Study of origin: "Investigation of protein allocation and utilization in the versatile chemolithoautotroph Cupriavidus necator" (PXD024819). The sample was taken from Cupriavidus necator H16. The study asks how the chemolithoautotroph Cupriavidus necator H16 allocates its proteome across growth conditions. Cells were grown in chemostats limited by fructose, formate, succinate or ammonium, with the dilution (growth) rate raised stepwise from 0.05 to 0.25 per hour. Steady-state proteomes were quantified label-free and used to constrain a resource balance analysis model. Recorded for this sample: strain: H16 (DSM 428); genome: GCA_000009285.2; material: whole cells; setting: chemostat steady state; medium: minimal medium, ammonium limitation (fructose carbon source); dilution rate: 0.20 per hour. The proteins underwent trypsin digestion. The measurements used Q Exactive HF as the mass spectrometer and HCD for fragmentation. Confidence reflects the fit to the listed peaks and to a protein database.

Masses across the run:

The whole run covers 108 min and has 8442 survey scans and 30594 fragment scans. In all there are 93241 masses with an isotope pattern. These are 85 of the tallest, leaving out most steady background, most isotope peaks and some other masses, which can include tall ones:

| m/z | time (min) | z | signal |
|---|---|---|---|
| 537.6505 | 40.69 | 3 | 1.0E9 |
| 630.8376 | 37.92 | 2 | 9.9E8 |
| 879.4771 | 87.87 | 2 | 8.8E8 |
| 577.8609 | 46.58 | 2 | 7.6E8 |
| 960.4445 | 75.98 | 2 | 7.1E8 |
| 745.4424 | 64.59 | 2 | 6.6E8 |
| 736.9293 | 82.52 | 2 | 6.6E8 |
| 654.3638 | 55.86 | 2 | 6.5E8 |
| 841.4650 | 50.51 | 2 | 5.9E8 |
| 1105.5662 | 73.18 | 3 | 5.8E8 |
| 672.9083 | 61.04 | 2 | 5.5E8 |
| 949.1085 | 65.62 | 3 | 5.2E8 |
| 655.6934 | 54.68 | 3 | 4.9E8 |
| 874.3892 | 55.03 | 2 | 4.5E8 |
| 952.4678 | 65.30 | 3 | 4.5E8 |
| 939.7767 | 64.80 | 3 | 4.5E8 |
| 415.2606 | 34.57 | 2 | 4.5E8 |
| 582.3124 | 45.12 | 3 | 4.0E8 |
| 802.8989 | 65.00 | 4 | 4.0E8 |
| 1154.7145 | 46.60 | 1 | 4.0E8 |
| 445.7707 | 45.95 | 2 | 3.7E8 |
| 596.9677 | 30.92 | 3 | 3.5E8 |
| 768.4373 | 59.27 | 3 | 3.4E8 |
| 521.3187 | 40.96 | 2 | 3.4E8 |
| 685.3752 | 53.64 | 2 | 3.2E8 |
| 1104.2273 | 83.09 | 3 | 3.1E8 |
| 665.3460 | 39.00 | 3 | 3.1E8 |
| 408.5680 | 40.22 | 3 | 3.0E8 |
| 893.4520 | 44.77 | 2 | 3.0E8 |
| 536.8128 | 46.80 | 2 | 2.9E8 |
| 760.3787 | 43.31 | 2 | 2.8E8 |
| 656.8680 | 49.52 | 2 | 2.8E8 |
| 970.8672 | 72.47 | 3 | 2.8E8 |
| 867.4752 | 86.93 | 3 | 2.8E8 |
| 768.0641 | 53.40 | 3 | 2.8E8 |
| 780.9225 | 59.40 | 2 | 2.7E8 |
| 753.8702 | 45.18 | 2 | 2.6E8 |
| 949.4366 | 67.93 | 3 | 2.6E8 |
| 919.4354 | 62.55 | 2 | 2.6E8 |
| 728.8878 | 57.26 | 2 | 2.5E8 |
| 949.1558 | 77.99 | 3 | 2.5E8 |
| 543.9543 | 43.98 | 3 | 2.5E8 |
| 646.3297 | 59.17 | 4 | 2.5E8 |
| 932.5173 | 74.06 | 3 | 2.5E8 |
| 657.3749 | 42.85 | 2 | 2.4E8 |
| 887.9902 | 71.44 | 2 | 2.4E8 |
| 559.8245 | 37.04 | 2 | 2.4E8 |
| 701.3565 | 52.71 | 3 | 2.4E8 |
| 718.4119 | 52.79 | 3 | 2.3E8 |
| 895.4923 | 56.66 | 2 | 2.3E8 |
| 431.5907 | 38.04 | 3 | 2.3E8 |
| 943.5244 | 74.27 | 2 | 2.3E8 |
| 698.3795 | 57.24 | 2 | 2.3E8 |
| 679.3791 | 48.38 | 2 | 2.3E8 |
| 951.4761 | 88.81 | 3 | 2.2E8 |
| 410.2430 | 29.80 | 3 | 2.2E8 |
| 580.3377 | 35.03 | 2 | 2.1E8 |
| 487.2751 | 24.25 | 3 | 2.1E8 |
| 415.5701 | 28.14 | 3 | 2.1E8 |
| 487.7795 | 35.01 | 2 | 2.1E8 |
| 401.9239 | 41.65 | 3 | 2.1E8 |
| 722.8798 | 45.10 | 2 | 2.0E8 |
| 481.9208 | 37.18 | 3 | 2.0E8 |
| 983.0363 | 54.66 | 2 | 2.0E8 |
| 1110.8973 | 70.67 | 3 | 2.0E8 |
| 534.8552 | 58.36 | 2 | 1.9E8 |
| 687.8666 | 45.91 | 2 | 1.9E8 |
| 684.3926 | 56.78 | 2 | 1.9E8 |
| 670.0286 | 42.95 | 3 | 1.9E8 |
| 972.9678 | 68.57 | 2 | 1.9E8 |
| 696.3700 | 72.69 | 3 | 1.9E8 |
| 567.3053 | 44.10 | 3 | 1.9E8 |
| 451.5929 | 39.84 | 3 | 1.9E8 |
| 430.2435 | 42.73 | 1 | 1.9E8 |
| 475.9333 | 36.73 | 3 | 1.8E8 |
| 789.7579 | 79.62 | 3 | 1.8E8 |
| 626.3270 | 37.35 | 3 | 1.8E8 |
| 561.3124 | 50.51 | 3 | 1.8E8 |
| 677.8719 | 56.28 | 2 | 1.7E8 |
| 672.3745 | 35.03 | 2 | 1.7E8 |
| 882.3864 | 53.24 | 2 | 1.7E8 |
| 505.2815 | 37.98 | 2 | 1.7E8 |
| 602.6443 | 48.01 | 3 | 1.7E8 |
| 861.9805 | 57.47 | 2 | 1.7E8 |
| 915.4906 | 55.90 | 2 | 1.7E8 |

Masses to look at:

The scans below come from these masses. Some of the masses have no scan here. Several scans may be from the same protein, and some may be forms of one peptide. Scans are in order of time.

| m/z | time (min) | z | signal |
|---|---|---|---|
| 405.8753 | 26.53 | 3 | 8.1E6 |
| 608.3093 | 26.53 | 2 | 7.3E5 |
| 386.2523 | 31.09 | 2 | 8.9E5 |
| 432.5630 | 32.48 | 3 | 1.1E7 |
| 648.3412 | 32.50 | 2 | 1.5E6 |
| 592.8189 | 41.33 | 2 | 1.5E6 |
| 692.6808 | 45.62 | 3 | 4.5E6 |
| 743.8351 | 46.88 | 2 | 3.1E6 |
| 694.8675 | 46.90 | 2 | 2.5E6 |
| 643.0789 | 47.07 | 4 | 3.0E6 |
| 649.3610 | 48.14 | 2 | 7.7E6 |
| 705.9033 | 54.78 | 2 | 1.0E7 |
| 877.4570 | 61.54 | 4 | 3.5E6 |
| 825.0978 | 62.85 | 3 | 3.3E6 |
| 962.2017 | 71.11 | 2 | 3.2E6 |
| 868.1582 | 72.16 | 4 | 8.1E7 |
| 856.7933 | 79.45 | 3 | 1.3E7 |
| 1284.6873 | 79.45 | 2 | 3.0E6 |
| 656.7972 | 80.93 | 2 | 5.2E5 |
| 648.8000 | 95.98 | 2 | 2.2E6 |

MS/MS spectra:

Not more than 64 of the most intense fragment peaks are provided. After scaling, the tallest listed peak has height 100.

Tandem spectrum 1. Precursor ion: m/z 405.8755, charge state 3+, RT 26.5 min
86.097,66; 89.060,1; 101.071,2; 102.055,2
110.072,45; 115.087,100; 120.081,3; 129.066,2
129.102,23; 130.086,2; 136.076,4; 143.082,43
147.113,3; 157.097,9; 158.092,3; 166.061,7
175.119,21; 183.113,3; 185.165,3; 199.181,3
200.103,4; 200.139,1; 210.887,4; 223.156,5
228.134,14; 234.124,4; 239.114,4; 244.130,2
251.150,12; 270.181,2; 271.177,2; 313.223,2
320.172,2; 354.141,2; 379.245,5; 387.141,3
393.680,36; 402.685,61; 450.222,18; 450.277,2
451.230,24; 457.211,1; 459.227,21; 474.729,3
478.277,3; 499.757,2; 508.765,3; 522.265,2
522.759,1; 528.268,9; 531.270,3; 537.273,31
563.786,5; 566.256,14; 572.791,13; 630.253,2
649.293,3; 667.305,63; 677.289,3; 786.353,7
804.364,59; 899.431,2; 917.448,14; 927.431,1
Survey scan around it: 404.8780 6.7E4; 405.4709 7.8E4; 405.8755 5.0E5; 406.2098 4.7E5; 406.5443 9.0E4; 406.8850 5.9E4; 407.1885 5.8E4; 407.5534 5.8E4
Fragment annotation:
175.12 y1
451.23 y3
566.26 y4
667.31 y5
804.36 y6
402.69 y6(2+)
917.45 y7
459.23 y7(2+)
508.77 y8(2+)
537.27 y9(2+)
572.79 y10(2+)
143.08 b2
200.10 b3
158.09 y1-17
649.29 y5-18
786.35 y6-18
393.68 y6-18(2+)
899.43 y7-18
450.22 y7-18(2+)
499.76 y8-18(2+)
528.27 y9-18(2+)
563.79 y10-18(2+)
115.09 a2
101.07 internal AG-28
129.07 internal AG
129.10 internal GV-28
157.10 internal GV
223.16 internal IH-28
228.13 internal AGV
239.11 internal HT
251.15 internal IH
270.18 internal GVI
354.14 internal HTD
86.10 imm. L/I
102.06 imm. E
110.07 imm. H
120.08 imm. F
Proposed sequence: AAGVIHTDFER (prob. 0.99)

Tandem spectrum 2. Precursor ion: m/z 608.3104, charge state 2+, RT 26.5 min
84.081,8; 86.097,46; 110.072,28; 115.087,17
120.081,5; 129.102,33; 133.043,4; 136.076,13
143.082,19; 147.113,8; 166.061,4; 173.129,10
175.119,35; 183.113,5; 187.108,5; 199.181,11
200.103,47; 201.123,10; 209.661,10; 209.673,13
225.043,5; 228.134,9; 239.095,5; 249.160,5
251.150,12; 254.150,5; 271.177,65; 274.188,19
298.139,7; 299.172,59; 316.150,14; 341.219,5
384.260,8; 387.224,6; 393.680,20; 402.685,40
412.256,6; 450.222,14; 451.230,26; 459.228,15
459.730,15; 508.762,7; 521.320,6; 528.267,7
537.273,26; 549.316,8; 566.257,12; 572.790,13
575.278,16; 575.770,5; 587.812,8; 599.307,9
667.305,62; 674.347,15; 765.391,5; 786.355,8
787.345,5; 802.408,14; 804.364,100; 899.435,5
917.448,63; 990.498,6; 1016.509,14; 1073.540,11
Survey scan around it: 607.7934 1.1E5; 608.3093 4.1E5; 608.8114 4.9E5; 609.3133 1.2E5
Same neutral mass as scan 1, at another charge and at about the same time. The peaks in common include that scan's y5, y6, y6(2+), y7, y7(2+), y8(2+), y9(2+) and y10(2+).
Fragment annotation:
175.12 y1
451.23 y3
566.26 y4
667.31 y5
804.36 y6
402.69 y6(2+)
917.45 y7
459.23 y7(2+)
1016.51 y8
508.76 y8(2+)
1073.54 y9
537.27 y9(2+)
572.79 y10(2+)
143.08 b2
200.10 b3
299.17 b4
412.26 b5
549.32 b6
765.39 b8
786.36 y6-18
787.35 y6-17
393.68 y6-18(2+)
899.44 y7-18
450.22 y7-18(2+)
528.27 y9-18(2+)
115.09 a2
271.18 a4
384.26 a5
521.32 a6
599.31 precursor-18(2+)
228.13 internal AGV
251.15 internal IH
341.22 internal AGVI
86.10 imm. L/I
110.07 imm. H
120.08 imm. F
459.73 y7(2+) iso1
Proposed sequence: AAGVIHTDFER (prob. 0.99)

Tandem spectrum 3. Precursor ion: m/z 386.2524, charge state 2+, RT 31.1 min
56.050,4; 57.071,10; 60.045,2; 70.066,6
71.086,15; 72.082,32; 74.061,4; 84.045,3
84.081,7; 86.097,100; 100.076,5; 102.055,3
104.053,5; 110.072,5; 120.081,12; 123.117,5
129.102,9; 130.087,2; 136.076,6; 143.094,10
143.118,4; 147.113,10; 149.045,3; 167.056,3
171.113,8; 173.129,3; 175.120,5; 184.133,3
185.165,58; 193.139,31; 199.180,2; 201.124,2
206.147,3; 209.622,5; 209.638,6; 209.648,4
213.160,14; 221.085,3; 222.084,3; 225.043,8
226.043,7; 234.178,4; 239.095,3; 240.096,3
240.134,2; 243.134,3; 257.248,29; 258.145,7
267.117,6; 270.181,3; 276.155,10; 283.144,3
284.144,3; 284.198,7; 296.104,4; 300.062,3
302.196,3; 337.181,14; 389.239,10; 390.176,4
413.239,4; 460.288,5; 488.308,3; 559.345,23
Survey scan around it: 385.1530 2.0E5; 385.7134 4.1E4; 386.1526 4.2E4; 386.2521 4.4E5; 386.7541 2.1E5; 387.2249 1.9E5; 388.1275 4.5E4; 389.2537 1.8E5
Fragment annotation:
147.11 y1
276.16 y2
389.24 y3
488.31 y4
559.35 y5
213.16 b2
284.20 b3
129.10 y1-18
130.09 y1-17
258.15 y2-18
185.17 a2
143.12 internal VA-28
171.11 internal VA
243.13 internal LE
270.18 internal VAV
413.24 internal AVLE
72.08 imm. V
84.05 imm. E-18
84.08 imm. K-17
86.10 imm. L/I
102.06 imm. E
Proposed sequence: LVAVLEK (prob. 0.99)

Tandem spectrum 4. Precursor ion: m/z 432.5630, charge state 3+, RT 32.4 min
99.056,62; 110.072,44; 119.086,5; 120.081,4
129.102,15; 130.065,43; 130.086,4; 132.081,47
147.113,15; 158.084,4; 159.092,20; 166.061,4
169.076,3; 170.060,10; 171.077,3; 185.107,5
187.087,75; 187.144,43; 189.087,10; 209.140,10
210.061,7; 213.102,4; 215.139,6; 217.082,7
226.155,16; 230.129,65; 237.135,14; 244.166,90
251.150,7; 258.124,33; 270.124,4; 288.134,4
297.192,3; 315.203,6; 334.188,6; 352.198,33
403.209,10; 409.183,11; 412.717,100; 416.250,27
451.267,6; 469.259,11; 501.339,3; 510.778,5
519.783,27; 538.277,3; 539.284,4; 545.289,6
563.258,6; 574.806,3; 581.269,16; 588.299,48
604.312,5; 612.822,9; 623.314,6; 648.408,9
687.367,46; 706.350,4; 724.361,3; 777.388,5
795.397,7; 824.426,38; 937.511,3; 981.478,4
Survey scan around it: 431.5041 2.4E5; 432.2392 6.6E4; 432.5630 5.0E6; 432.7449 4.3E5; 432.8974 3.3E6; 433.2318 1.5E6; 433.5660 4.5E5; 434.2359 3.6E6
Fragment annotation:
147.11 y1
244.17 y2
315.20 y3
416.25 y4
588.30 y6
687.37 y7
824.43 y8
412.72 y8(2+)
937.51 y9
469.26 y9(2+)
519.78 y10(2+)
612.82 y11(2+)
258.12 b2
981.48 b9
129.10 y1-18
130.09 y1-17
226.16 y2-18
297.19 y3-18
510.78 y10-18(2+)
604.31 y11-17(2+)
230.13 a2
187.14 internal TI-28
189.09 internal DT-28
209.14 internal HV-28
215.14 internal TI
217.08 internal DT
237.14 internal HV
251.15 internal IH
270.12 internal WT-18
288.13 internal WT
334.19 internal TIH-18
352.20 internal TIH
409.18 internal HVGD
451.27 internal TIHV
538.28 internal WTIH
110.07 imm. H
159.09 imm. W
Proposed sequence: AWTIHVGDTAPK (prob. 0.99)

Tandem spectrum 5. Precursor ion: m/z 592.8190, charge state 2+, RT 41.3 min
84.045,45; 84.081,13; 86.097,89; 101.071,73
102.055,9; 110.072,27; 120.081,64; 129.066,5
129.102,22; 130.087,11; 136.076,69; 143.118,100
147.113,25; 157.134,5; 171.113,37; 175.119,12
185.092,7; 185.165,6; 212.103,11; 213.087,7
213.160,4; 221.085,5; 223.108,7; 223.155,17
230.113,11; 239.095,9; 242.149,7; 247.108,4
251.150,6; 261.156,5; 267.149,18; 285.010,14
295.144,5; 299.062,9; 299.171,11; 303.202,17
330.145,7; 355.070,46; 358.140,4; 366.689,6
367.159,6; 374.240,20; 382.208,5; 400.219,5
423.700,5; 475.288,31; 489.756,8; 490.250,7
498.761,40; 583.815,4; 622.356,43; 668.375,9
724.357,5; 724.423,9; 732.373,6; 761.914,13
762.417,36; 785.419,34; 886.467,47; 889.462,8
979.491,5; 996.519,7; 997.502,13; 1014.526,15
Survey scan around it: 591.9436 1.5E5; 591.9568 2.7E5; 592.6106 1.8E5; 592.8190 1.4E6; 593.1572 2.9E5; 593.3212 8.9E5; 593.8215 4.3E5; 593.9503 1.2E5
Fragment annotation:
147.11 y1
303.20 y3
374.24 y4
475.29 y5
622.36 y6
785.42 y7
886.47 y8
1014.53 y9
171.11 b2
299.17 b3
400.22 b4
129.10 y1-18
130.09 y1-17
996.52 y9-18
997.50 y9-17
498.76 y9-18(2+)
382.21 b4-18
143.12 a2
583.82 precursor-18(2+)
129.07 internal AG
212.10 internal QT-18
230.11 internal QT
242.15 internal LQ
84.05 imm. Q-17
84.08 imm. K-17
86.10 imm. L/I
101.07 imm. Q
120.08 imm. F
136.08 imm. Y
Proposed sequence: GLQTYFTAGVK (prob. 0.99)

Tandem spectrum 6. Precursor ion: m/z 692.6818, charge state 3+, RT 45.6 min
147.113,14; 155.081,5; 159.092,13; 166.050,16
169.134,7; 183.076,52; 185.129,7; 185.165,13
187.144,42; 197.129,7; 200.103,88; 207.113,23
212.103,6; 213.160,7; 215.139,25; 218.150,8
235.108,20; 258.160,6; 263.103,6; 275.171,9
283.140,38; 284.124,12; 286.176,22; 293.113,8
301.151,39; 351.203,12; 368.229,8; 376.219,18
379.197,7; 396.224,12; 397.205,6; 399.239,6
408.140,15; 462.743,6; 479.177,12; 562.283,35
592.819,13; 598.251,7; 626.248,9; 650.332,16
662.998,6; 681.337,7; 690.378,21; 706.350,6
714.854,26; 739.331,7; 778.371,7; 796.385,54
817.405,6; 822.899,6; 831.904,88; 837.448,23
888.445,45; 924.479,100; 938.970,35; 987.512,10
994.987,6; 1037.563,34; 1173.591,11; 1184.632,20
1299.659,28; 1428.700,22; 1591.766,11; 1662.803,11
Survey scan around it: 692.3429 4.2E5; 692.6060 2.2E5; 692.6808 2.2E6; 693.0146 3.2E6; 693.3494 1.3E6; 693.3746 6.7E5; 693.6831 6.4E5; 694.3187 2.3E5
Fragment annotation:
147.11 y1
218.15 y2
275.17 y3
376.22 y4
562.28 y6
690.38 y7
837.45 y8
924.48 y9
462.74 y9(2+)
1037.56 y10
1184.63 y11
592.82 y11(2+)
1299.66 y12
650.33 y12(2+)
1428.70 y13
714.85 y13(2+)
1591.77 y14
796.39 y14(2+)
1662.80 y15
831.90 y15(2+)
888.45 y16(2+)
938.97 y17(2+)
200.10 b2
301.15 b3
822.90 y15-18(2+)
183.08 b2-17
283.14 b3-18
284.12 b3-17
396.22 b4-18
397.21 b4-17
185.13 internal IA
187.14 internal TI-28
197.13 internal TI-18
207.11 internal AY-28
215.14 internal TI
235.11 internal AY
263.10 internal DF
286.18 internal TIA
293.11 internal YE
408.14 internal YED
479.18 internal AYED
Proposed sequence: AQTIAYEDFISFKGETGAK (prob. 0.99)
Further peaks fit a co-eluting peptide: VIWVAEQLQDGK, 2+, precursor 693.38. Ions: b2 213.16, b3 399.24, y7 817.41, y9 987.51, y10 1173.59

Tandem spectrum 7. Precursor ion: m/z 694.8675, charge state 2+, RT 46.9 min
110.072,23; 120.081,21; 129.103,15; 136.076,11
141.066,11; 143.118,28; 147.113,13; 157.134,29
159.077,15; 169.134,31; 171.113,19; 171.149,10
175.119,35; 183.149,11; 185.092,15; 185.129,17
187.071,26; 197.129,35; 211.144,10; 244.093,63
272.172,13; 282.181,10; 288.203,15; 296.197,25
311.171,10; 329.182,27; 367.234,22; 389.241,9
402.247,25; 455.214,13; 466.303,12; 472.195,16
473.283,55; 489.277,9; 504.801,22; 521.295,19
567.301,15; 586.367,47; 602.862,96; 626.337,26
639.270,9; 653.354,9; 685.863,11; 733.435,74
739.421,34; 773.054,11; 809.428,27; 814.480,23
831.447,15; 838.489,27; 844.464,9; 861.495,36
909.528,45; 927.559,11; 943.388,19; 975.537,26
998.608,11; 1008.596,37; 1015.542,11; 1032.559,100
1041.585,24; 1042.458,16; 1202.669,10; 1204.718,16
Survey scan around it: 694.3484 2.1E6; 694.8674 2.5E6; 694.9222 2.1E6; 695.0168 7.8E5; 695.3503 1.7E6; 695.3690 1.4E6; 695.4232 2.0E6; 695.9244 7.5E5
Fragment annotation:
175.12 y1
288.20 y2
402.25 y3
473.28 y4
586.37 y5
733.44 y6
861.50 y7
975.54 y8
1032.56 y9
1202.67 y11
187.07 b2
244.09 b3
844.46 y7-17
1015.54 y9-17
639.27 b7-17
159.08 a2
685.86 precursor-18(2+)
120.08 imm. F
Proposed sequence: GEGLGNQFLANIR (prob. 0.99)

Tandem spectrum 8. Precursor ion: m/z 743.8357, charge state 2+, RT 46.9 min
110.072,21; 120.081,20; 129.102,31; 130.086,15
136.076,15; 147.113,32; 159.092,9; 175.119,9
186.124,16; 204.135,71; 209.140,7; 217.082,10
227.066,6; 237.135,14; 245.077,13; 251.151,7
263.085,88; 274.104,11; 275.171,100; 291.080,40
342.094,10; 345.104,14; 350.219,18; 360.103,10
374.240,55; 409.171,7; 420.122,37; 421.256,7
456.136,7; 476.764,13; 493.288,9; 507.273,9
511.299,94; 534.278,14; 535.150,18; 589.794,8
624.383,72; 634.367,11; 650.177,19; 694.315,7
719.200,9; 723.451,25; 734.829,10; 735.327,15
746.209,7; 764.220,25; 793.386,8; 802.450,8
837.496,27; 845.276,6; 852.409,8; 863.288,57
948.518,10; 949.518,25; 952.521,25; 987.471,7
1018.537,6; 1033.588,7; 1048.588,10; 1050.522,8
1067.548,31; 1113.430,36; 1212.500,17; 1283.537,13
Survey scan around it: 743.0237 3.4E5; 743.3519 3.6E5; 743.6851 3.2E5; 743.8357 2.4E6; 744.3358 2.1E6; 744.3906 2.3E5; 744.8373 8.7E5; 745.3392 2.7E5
Fragment annotation:
147.11 y1
204.14 y2
275.17 y3
374.24 y4
511.30 y5
624.38 y6
723.45 y7
837.50 y8
952.52 y9
476.76 y9(2+)
1067.55 y10
534.28 y10(2+)
291.08 b2
420.12 b3
535.15 b4
650.18 b5
764.22 b6
863.29 b7
1113.43 b9
1212.50 b10
1283.54 b11
129.10 y1-18
130.09 y1-17
186.12 y2-18
1050.52 y10-17
589.79 y11-18(2+)
746.21 b6-18
845.28 b7-18
263.09 a2
734.83 precursor-18(2+)
735.33 precursor-17(2+)
209.14 internal HV-28
217.08 internal ED-28
227.07 internal ED-18
237.14 internal HV
245.08 internal ED
251.15 internal IH
342.09 internal EDD-18
345.10 internal DDN
350.22 internal VIH
360.10 internal EDD
421.26 internal IHVA
110.07 imm. H
120.08 imm. F
Proposed sequence: C(pyrocam)FEDDNVIHVAGK (prob. 0.75)

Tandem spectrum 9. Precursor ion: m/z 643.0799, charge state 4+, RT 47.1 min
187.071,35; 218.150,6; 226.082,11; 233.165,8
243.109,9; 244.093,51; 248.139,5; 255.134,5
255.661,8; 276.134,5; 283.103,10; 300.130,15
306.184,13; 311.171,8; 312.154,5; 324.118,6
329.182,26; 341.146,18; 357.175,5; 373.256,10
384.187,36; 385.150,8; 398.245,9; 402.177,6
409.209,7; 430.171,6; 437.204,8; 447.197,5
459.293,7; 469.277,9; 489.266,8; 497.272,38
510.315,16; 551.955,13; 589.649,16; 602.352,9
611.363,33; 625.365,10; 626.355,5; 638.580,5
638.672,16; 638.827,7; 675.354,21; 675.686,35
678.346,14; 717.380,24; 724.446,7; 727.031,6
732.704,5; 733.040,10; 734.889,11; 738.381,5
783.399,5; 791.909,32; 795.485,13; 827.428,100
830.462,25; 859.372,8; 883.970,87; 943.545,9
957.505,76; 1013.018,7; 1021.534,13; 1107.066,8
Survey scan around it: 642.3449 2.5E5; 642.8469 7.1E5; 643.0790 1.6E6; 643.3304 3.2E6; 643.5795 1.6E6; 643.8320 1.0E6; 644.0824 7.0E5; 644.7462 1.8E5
Fragment annotation:
373.26 y3
510.32 y4
255.66 y4(2+)
611.36 y5
306.18 y5(2+)
724.45 y6
795.49 y7
398.25 y7(2+)
678.35 y11(2+)
734.89 y12(2+)
791.91 y13(2+)
827.43 y14(2+)
551.96 y14(3+)
883.97 y15(2+)
589.65 y15(3+)
957.51 y16(2+)
638.67 y16(3+)
1021.53 y17(2+)
1107.07 y19(2+)
738.38 y19(3+)
187.07 b2
244.09 b3
357.18 b4
783.40 y13-17(2+)
1013.02 y17-17(2+)
226.08 b3-18
329.18 a4
638.58 precursor-18(4+)
638.83 precursor-17(4+)
243.11 internal NQ
248.14 internal QF-28
276.13 internal QF
300.13 internal GNQ
447.20 internal GNQF
Proposed sequence: GEGLGNQFLANIREC(cam)DAITHVVR (prob. 0.99)

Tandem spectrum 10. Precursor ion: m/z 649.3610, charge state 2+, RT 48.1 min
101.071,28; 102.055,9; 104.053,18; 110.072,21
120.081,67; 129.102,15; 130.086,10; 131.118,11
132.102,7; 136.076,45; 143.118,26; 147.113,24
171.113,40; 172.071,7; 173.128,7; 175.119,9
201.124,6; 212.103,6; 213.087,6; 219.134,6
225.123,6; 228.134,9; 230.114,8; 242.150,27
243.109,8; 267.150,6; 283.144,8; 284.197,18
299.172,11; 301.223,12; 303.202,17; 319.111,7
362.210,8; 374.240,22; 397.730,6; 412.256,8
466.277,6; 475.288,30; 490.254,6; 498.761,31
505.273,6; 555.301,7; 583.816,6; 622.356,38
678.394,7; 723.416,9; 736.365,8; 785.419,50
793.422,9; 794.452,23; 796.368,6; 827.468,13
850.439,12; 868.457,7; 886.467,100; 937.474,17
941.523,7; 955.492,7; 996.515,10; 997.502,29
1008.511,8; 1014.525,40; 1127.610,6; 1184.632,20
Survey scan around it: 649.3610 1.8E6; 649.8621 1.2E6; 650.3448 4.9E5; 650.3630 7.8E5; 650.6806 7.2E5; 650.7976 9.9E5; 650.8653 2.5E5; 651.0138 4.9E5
Against scan 5, the neutral mass is about 113.08 Da heavier. Shared peaks include that scan's y1, y3, y4, y5, y6, y7, y8 and y9. Moved by the same mass: that scan's b2 to 284.20 (b3 here), b3 to 412.26 (b4 here).
Fragment annotation:
147.11 y1
303.20 y3
374.24 y4
475.29 y5
622.36 y6
785.42 y7
886.47 y8
1014.53 y9
1127.61 y10
1184.63 y11
171.11 b2
284.20 b3
412.26 b4
129.10 y1-18
130.09 y1-17
868.46 y8-18
996.52 y9-18
997.50 y9-17
498.76 y9-18(2+)
555.30 y10-18(2+)
583.82 y11-18(2+)
143.12 a2
212.10 internal QT-18
228.13 internal AGV
230.11 internal QT
242.15 internal LQ
299.17 internal GLQ
101.07 imm. Q
120.08 imm. F
136.08 imm. Y
Proposed sequence: LGLQTYFTAGVK (prob. 0.99)

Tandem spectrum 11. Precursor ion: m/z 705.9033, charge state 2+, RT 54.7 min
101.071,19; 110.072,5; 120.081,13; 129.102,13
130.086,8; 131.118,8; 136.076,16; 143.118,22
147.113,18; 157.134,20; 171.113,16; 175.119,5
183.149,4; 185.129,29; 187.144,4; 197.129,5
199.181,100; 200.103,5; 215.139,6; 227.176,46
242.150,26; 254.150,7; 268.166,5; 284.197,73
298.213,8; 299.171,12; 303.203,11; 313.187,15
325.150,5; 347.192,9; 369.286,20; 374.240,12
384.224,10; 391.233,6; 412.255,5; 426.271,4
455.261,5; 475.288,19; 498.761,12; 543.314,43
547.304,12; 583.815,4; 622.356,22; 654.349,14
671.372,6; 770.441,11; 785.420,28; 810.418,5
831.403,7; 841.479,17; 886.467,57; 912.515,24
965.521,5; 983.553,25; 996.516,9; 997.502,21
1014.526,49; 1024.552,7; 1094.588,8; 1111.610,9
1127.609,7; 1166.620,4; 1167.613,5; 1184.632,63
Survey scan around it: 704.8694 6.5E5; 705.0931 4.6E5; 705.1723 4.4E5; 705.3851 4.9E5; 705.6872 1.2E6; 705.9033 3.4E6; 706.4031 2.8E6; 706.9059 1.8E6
Relative to scan 10, this peptide measures about 113.08 Da heavier. Recurring here: that scan's y4, y5, y6, y7, y8, y9, y10 and y11. Shifted by that mass: scan 10's b2 to 284.20 (b3 here).
Fragment annotation:
147.11 y1
303.20 y3
374.24 y4
475.29 y5
622.36 y6
785.42 y7
886.47 y8
1014.53 y9
1127.61 y10
1184.63 y11
227.18 b2
284.20 b3
129.10 y1-18
130.09 y1-17
996.52 y9-18
997.50 y9-17
498.76 y9-18(2+)
1166.62 y11-18
1167.61 y11-17
583.82 y11-18(2+)
199.18 a2
143.12 internal LG-28
171.11 internal LG
242.15 internal LQ
299.17 internal GLQ
412.26 internal LGLQ
101.07 imm. Q
120.08 imm. F
136.08 imm. Y
Proposed sequence: LLGLQTYFTAGVK (prob. 0.99)

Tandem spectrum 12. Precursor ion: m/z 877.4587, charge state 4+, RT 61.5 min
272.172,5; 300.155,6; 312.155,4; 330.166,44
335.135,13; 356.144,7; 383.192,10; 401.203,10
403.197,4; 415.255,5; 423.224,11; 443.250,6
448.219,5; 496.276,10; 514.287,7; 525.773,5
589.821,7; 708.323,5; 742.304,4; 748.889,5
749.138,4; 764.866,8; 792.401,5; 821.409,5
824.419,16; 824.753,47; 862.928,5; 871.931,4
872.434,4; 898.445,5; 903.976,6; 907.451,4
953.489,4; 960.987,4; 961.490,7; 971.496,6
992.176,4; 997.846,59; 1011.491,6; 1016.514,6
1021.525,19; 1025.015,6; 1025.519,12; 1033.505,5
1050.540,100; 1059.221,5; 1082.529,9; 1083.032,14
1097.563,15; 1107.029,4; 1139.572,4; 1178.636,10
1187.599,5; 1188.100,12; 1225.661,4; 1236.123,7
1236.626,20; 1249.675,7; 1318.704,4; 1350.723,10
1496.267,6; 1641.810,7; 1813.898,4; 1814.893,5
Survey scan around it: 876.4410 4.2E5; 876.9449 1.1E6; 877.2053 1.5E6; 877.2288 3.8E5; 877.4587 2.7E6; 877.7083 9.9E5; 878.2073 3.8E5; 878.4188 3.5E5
Fragment annotation:
953.49 y8
1050.54 y9
525.77 y9(2+)
1178.64 y10
589.82 y10(2+)
1249.68 y11
1350.72 y12
1225.66 y21(2+)
1318.70 y22(2+)
1496.27 y25(2+)
997.85 y25(3+)
1059.22 y27(3+)
1097.56 y28(3+)
330.17 b3
443.25 b4
514.29 b5
312.16 b3-18
496.28 b5-18
415.26 a4
300.16 internal DLA
356.14 internal PEE
448.22 internal YVAN
742.30 internal PEEWEA
Proposed sequence: TLDLAPEEWEAIRPFC(cam)LITAKPTMYVANVR picked at isotope +2 (prob. 0.90)

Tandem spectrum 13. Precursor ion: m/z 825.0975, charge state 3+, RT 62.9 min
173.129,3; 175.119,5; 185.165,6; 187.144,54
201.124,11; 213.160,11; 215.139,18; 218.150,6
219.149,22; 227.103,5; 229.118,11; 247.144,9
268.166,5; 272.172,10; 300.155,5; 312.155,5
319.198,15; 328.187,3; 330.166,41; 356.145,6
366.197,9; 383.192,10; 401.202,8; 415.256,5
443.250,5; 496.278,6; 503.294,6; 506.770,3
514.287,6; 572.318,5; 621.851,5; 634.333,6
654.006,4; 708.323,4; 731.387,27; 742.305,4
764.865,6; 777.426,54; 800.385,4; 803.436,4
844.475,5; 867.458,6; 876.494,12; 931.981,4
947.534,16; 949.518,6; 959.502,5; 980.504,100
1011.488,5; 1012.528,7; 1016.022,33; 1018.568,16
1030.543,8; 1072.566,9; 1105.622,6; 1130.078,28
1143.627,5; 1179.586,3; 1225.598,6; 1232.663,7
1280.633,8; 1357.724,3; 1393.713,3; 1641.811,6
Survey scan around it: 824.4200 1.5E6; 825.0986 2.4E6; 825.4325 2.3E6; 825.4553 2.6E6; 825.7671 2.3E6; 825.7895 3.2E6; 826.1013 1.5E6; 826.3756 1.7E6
Fragment annotation:
218.15 y2
319.20 y3
949.52 y8
1105.62 y9
867.46 y14(2+)
931.98 y15(2+)
980.50 y16(2+)
1016.02 y17(2+)
1072.57 y18(2+)
1130.08 y19(2+)
215.14 b2
330.17 b3
443.25 b4
514.29 b5
201.12 y2-17
415.26 y4-17
312.16 b3-18
496.28 b5-18
187.14 a2
227.10 internal PE
229.12 internal LD
300.16 internal DLA
356.15 internal PEE
742.31 internal PEEWEA
Proposed sequence: TLDLAPEEWEAIRPFC(cam)LITAK (prob. 0.99)

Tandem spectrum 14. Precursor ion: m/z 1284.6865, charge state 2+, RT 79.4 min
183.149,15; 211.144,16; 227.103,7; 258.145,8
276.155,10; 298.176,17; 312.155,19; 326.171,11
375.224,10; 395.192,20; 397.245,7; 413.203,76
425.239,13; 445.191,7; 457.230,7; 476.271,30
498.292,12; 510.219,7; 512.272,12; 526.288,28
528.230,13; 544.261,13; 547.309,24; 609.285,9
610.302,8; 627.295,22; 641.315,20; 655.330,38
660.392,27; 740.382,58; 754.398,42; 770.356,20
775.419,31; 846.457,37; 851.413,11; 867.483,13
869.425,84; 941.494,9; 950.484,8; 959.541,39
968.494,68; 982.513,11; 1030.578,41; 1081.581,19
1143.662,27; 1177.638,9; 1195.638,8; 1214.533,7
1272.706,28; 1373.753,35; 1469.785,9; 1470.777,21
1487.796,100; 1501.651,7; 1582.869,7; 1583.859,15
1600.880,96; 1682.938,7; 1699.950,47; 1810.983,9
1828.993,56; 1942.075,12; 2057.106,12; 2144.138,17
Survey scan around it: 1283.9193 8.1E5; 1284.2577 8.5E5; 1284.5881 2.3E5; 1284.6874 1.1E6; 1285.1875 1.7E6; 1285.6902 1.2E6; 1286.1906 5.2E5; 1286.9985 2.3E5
Fragment annotation:
276.16 y2
375.22 y3
476.27 y4
547.31 y5
660.39 y6
775.42 y7
846.46 y8
959.54 y9
1030.58 y10
1143.66 y11
1272.71 y12
1373.75 y13
1487.80 y14
1600.88 y15
1699.95 y16
1828.99 y17
1942.08 y18
2057.11 y19
2144.14 y20
1177.64 y22(2+)
312.16 b3
425.24 b4
512.27 b5
627.30 b6
740.38 b7
869.43 b8
968.49 b9
1081.58 b10
258.15 y2-18
1469.79 y14-18
1470.78 y14-17
1582.87 y15-18
1583.86 y15-17
1810.98 y17-18
609.29 b6-18
851.41 b8-18
950.48 b9-18
397.25 a4
183.15 internal PL-28
211.14 internal PL
298.18 internal PLS
326.17 internal DPL
413.20 internal DPLS
445.19 internal SDIE
457.23 internal DIEV
526.29 internal PLSDI
655.33 internal PLSDIE
Proposed sequence: VDPLSDIEVINTELALADLATVEK (prob. 0.99)

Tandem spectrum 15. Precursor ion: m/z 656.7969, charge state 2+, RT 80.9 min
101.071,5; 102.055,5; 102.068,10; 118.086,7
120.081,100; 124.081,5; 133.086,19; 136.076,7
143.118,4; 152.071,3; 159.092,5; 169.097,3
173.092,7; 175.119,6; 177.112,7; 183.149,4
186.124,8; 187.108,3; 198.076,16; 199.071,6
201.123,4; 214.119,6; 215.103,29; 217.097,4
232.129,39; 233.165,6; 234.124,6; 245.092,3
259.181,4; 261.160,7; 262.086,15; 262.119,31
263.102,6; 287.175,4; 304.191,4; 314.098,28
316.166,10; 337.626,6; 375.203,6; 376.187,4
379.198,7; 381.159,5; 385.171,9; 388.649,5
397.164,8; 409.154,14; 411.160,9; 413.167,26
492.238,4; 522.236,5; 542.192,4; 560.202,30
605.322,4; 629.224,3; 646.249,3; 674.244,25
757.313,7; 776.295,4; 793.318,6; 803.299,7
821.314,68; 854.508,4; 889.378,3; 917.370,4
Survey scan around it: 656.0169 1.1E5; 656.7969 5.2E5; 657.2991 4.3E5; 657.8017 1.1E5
Fragment annotation:
118.09 y1
232.13 y2
379.20 y3
199.07 b2
314.10 b3
413.17 b4
560.20 b5
674.24 b6
821.31 b7
214.12 y2-18
215.10 y2-17
542.19 b5-18
757.31 b7-64
803.30 b7-18
917.37 b8-17
385.17 a4
646.25 a6
793.32 a7
233.17 internal FL-28
234.12 internal NF-28
261.16 internal FL
262.09 internal M(ox)N
262.12 internal NF
375.20 internal NFL
409.15 internal M(ox)NF
522.24 internal M(ox)NFL
120.08 imm. F
Proposed sequence: (+26)-DGDVM(ox)NFLFNV (prob. 0.85)

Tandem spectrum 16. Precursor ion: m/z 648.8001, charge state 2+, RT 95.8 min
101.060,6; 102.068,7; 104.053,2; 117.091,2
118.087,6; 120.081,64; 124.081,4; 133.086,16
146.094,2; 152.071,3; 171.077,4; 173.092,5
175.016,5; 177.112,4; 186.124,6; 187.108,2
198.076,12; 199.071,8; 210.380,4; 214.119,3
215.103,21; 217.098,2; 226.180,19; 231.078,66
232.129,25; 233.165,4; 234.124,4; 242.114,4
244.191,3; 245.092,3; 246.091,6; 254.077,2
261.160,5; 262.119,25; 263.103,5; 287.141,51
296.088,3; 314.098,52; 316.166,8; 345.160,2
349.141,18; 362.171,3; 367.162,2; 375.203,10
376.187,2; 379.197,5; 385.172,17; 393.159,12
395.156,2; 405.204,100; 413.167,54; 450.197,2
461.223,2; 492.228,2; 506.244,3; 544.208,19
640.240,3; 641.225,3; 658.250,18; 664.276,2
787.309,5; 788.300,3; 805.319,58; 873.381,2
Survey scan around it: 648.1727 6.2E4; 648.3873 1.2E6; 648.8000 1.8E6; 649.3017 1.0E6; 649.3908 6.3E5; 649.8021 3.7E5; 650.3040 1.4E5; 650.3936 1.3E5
Compared with scan 15, this peptide measures about 15.99 Da lighter. The peaks in common include scan 15's b2, b3, b4, y1, y2 and y3. Shifted by that mass: that scan's b5 to 544.21, b6 to 658.25, b7 to 805.32.
Fragment annotation:
118.09 y1
232.13 y2
379.20 y3
199.07 b2
314.10 b3
413.17 b4
544.21 b5
658.25 b6
805.32 b7
214.12 y2-18
215.10 y2-17
362.17 y3-17
296.09 b3-18
395.16 b4-18
640.24 b6-18
641.23 b6-17
787.31 b7-18
171.08 a2
385.17 a4
233.17 internal FL-28
234.12 internal NF-28
246.09 internal MN
261.16 internal FL
262.12 internal NF
345.16 internal VMN
375.20 internal NFL
393.16 internal MNF
492.23 internal VMNF
506.24 internal MNFL
104.05 imm. M
120.08 imm. F
Proposed sequence: (+26)-DGDVMNFLFNV (prob. 0.90)

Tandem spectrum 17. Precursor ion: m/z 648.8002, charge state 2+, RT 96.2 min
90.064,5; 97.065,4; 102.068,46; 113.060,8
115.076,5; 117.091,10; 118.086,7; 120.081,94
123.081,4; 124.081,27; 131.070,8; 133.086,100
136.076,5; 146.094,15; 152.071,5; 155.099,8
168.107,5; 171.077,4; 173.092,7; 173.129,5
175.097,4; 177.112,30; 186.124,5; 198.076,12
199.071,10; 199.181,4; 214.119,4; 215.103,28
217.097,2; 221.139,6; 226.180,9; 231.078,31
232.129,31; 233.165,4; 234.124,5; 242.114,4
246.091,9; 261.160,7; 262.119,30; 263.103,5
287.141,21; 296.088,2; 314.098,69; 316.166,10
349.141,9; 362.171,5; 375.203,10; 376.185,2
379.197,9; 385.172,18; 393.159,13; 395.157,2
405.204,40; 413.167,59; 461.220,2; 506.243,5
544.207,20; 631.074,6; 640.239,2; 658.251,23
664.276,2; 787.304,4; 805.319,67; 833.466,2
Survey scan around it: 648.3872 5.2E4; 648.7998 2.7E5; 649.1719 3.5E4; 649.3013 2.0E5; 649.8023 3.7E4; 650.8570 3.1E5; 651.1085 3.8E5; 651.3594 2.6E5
The same precursor as scan 16 and at about the same time. The peaks in common include that scan's b3, b4, b5, b6, b7, y1, y2 and y3.
Fragment annotation:
118.09 y1
232.13 y2
379.20 y3
199.07 b2
314.10 b3
413.17 b4
544.21 b5
658.25 b6
805.32 b7
214.12 y2-18
215.10 y2-17
362.17 y3-17
296.09 b3-18
395.16 b4-18
640.24 b6-18
787.30 b7-18
171.08 a2
385.17 a4
233.17 internal FL-28
234.12 internal NF-28
246.09 internal MN
261.16 internal FL
262.12 internal NF
375.20 internal NFL
393.16 internal MNF
506.24 internal MNFL
120.08 imm. F
Proposed sequence: (+26)-DGDVMNFLFNV (prob. 0.90)

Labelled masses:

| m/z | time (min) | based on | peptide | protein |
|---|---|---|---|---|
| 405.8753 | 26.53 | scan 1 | AAGVIHTDFER | ychF |
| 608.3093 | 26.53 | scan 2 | AAGVIHTDFER | ychF |
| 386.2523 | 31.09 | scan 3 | LVAVLEK | ychF |
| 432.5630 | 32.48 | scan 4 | AWTIHVGDTAPK | ychF |
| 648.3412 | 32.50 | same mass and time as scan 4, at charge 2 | AWTIHVGDTAPK | ychF |
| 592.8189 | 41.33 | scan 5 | GLQTYFTAGVK | ychF |
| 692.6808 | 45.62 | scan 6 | AQTIAYEDFISFKGETGAK | ychF |
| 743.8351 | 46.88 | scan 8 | C(pyrocam)FEDDNVIHVAGK (uncertain) | ychF, if the peptide is right |
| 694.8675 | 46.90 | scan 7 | GEGLGNQFLANIR | ychF |
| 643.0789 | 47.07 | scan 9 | GEGLGNQFLANIREC(cam)DAITHVVR | ychF |
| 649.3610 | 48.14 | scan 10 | LGLQTYFTAGVK | ychF |
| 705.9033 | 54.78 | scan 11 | LLGLQTYFTAGVK | ychF |
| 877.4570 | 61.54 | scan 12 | TLDLAPEEWEAIRPFC(cam)LITAKPTMYVANVR picked at isotope +2 | ychF |
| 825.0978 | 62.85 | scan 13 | TLDLAPEEWEAIRPFC(cam)LITAK | ychF |
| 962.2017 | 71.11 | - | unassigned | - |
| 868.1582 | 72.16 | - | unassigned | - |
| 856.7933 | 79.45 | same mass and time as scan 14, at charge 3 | VDPLSDIEVINTELALADLATVEK | ychF |
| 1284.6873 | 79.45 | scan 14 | VDPLSDIEVINTELALADLATVEK | ychF |
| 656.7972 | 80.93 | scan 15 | (+26)-DGDVM(ox)NFLFNV | ychF |
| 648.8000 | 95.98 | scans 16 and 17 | (+26)-DGDVMNFLFNV | ychF |

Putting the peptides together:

- Scans 1, 2, 3, 4, 5, 6, 7, 9, 10, 11, 12, 13, 14, 15, 16 and 17: 13 peptides of Ribosome-binding ATPase YchF (ychF, Q0K6G9). These scans cover residues 83-105, 119-142, 161-167, 180-209, 276-288, 292-314, 319-337 and 353-363 of its 363 residues. Scan 8 may belong here too.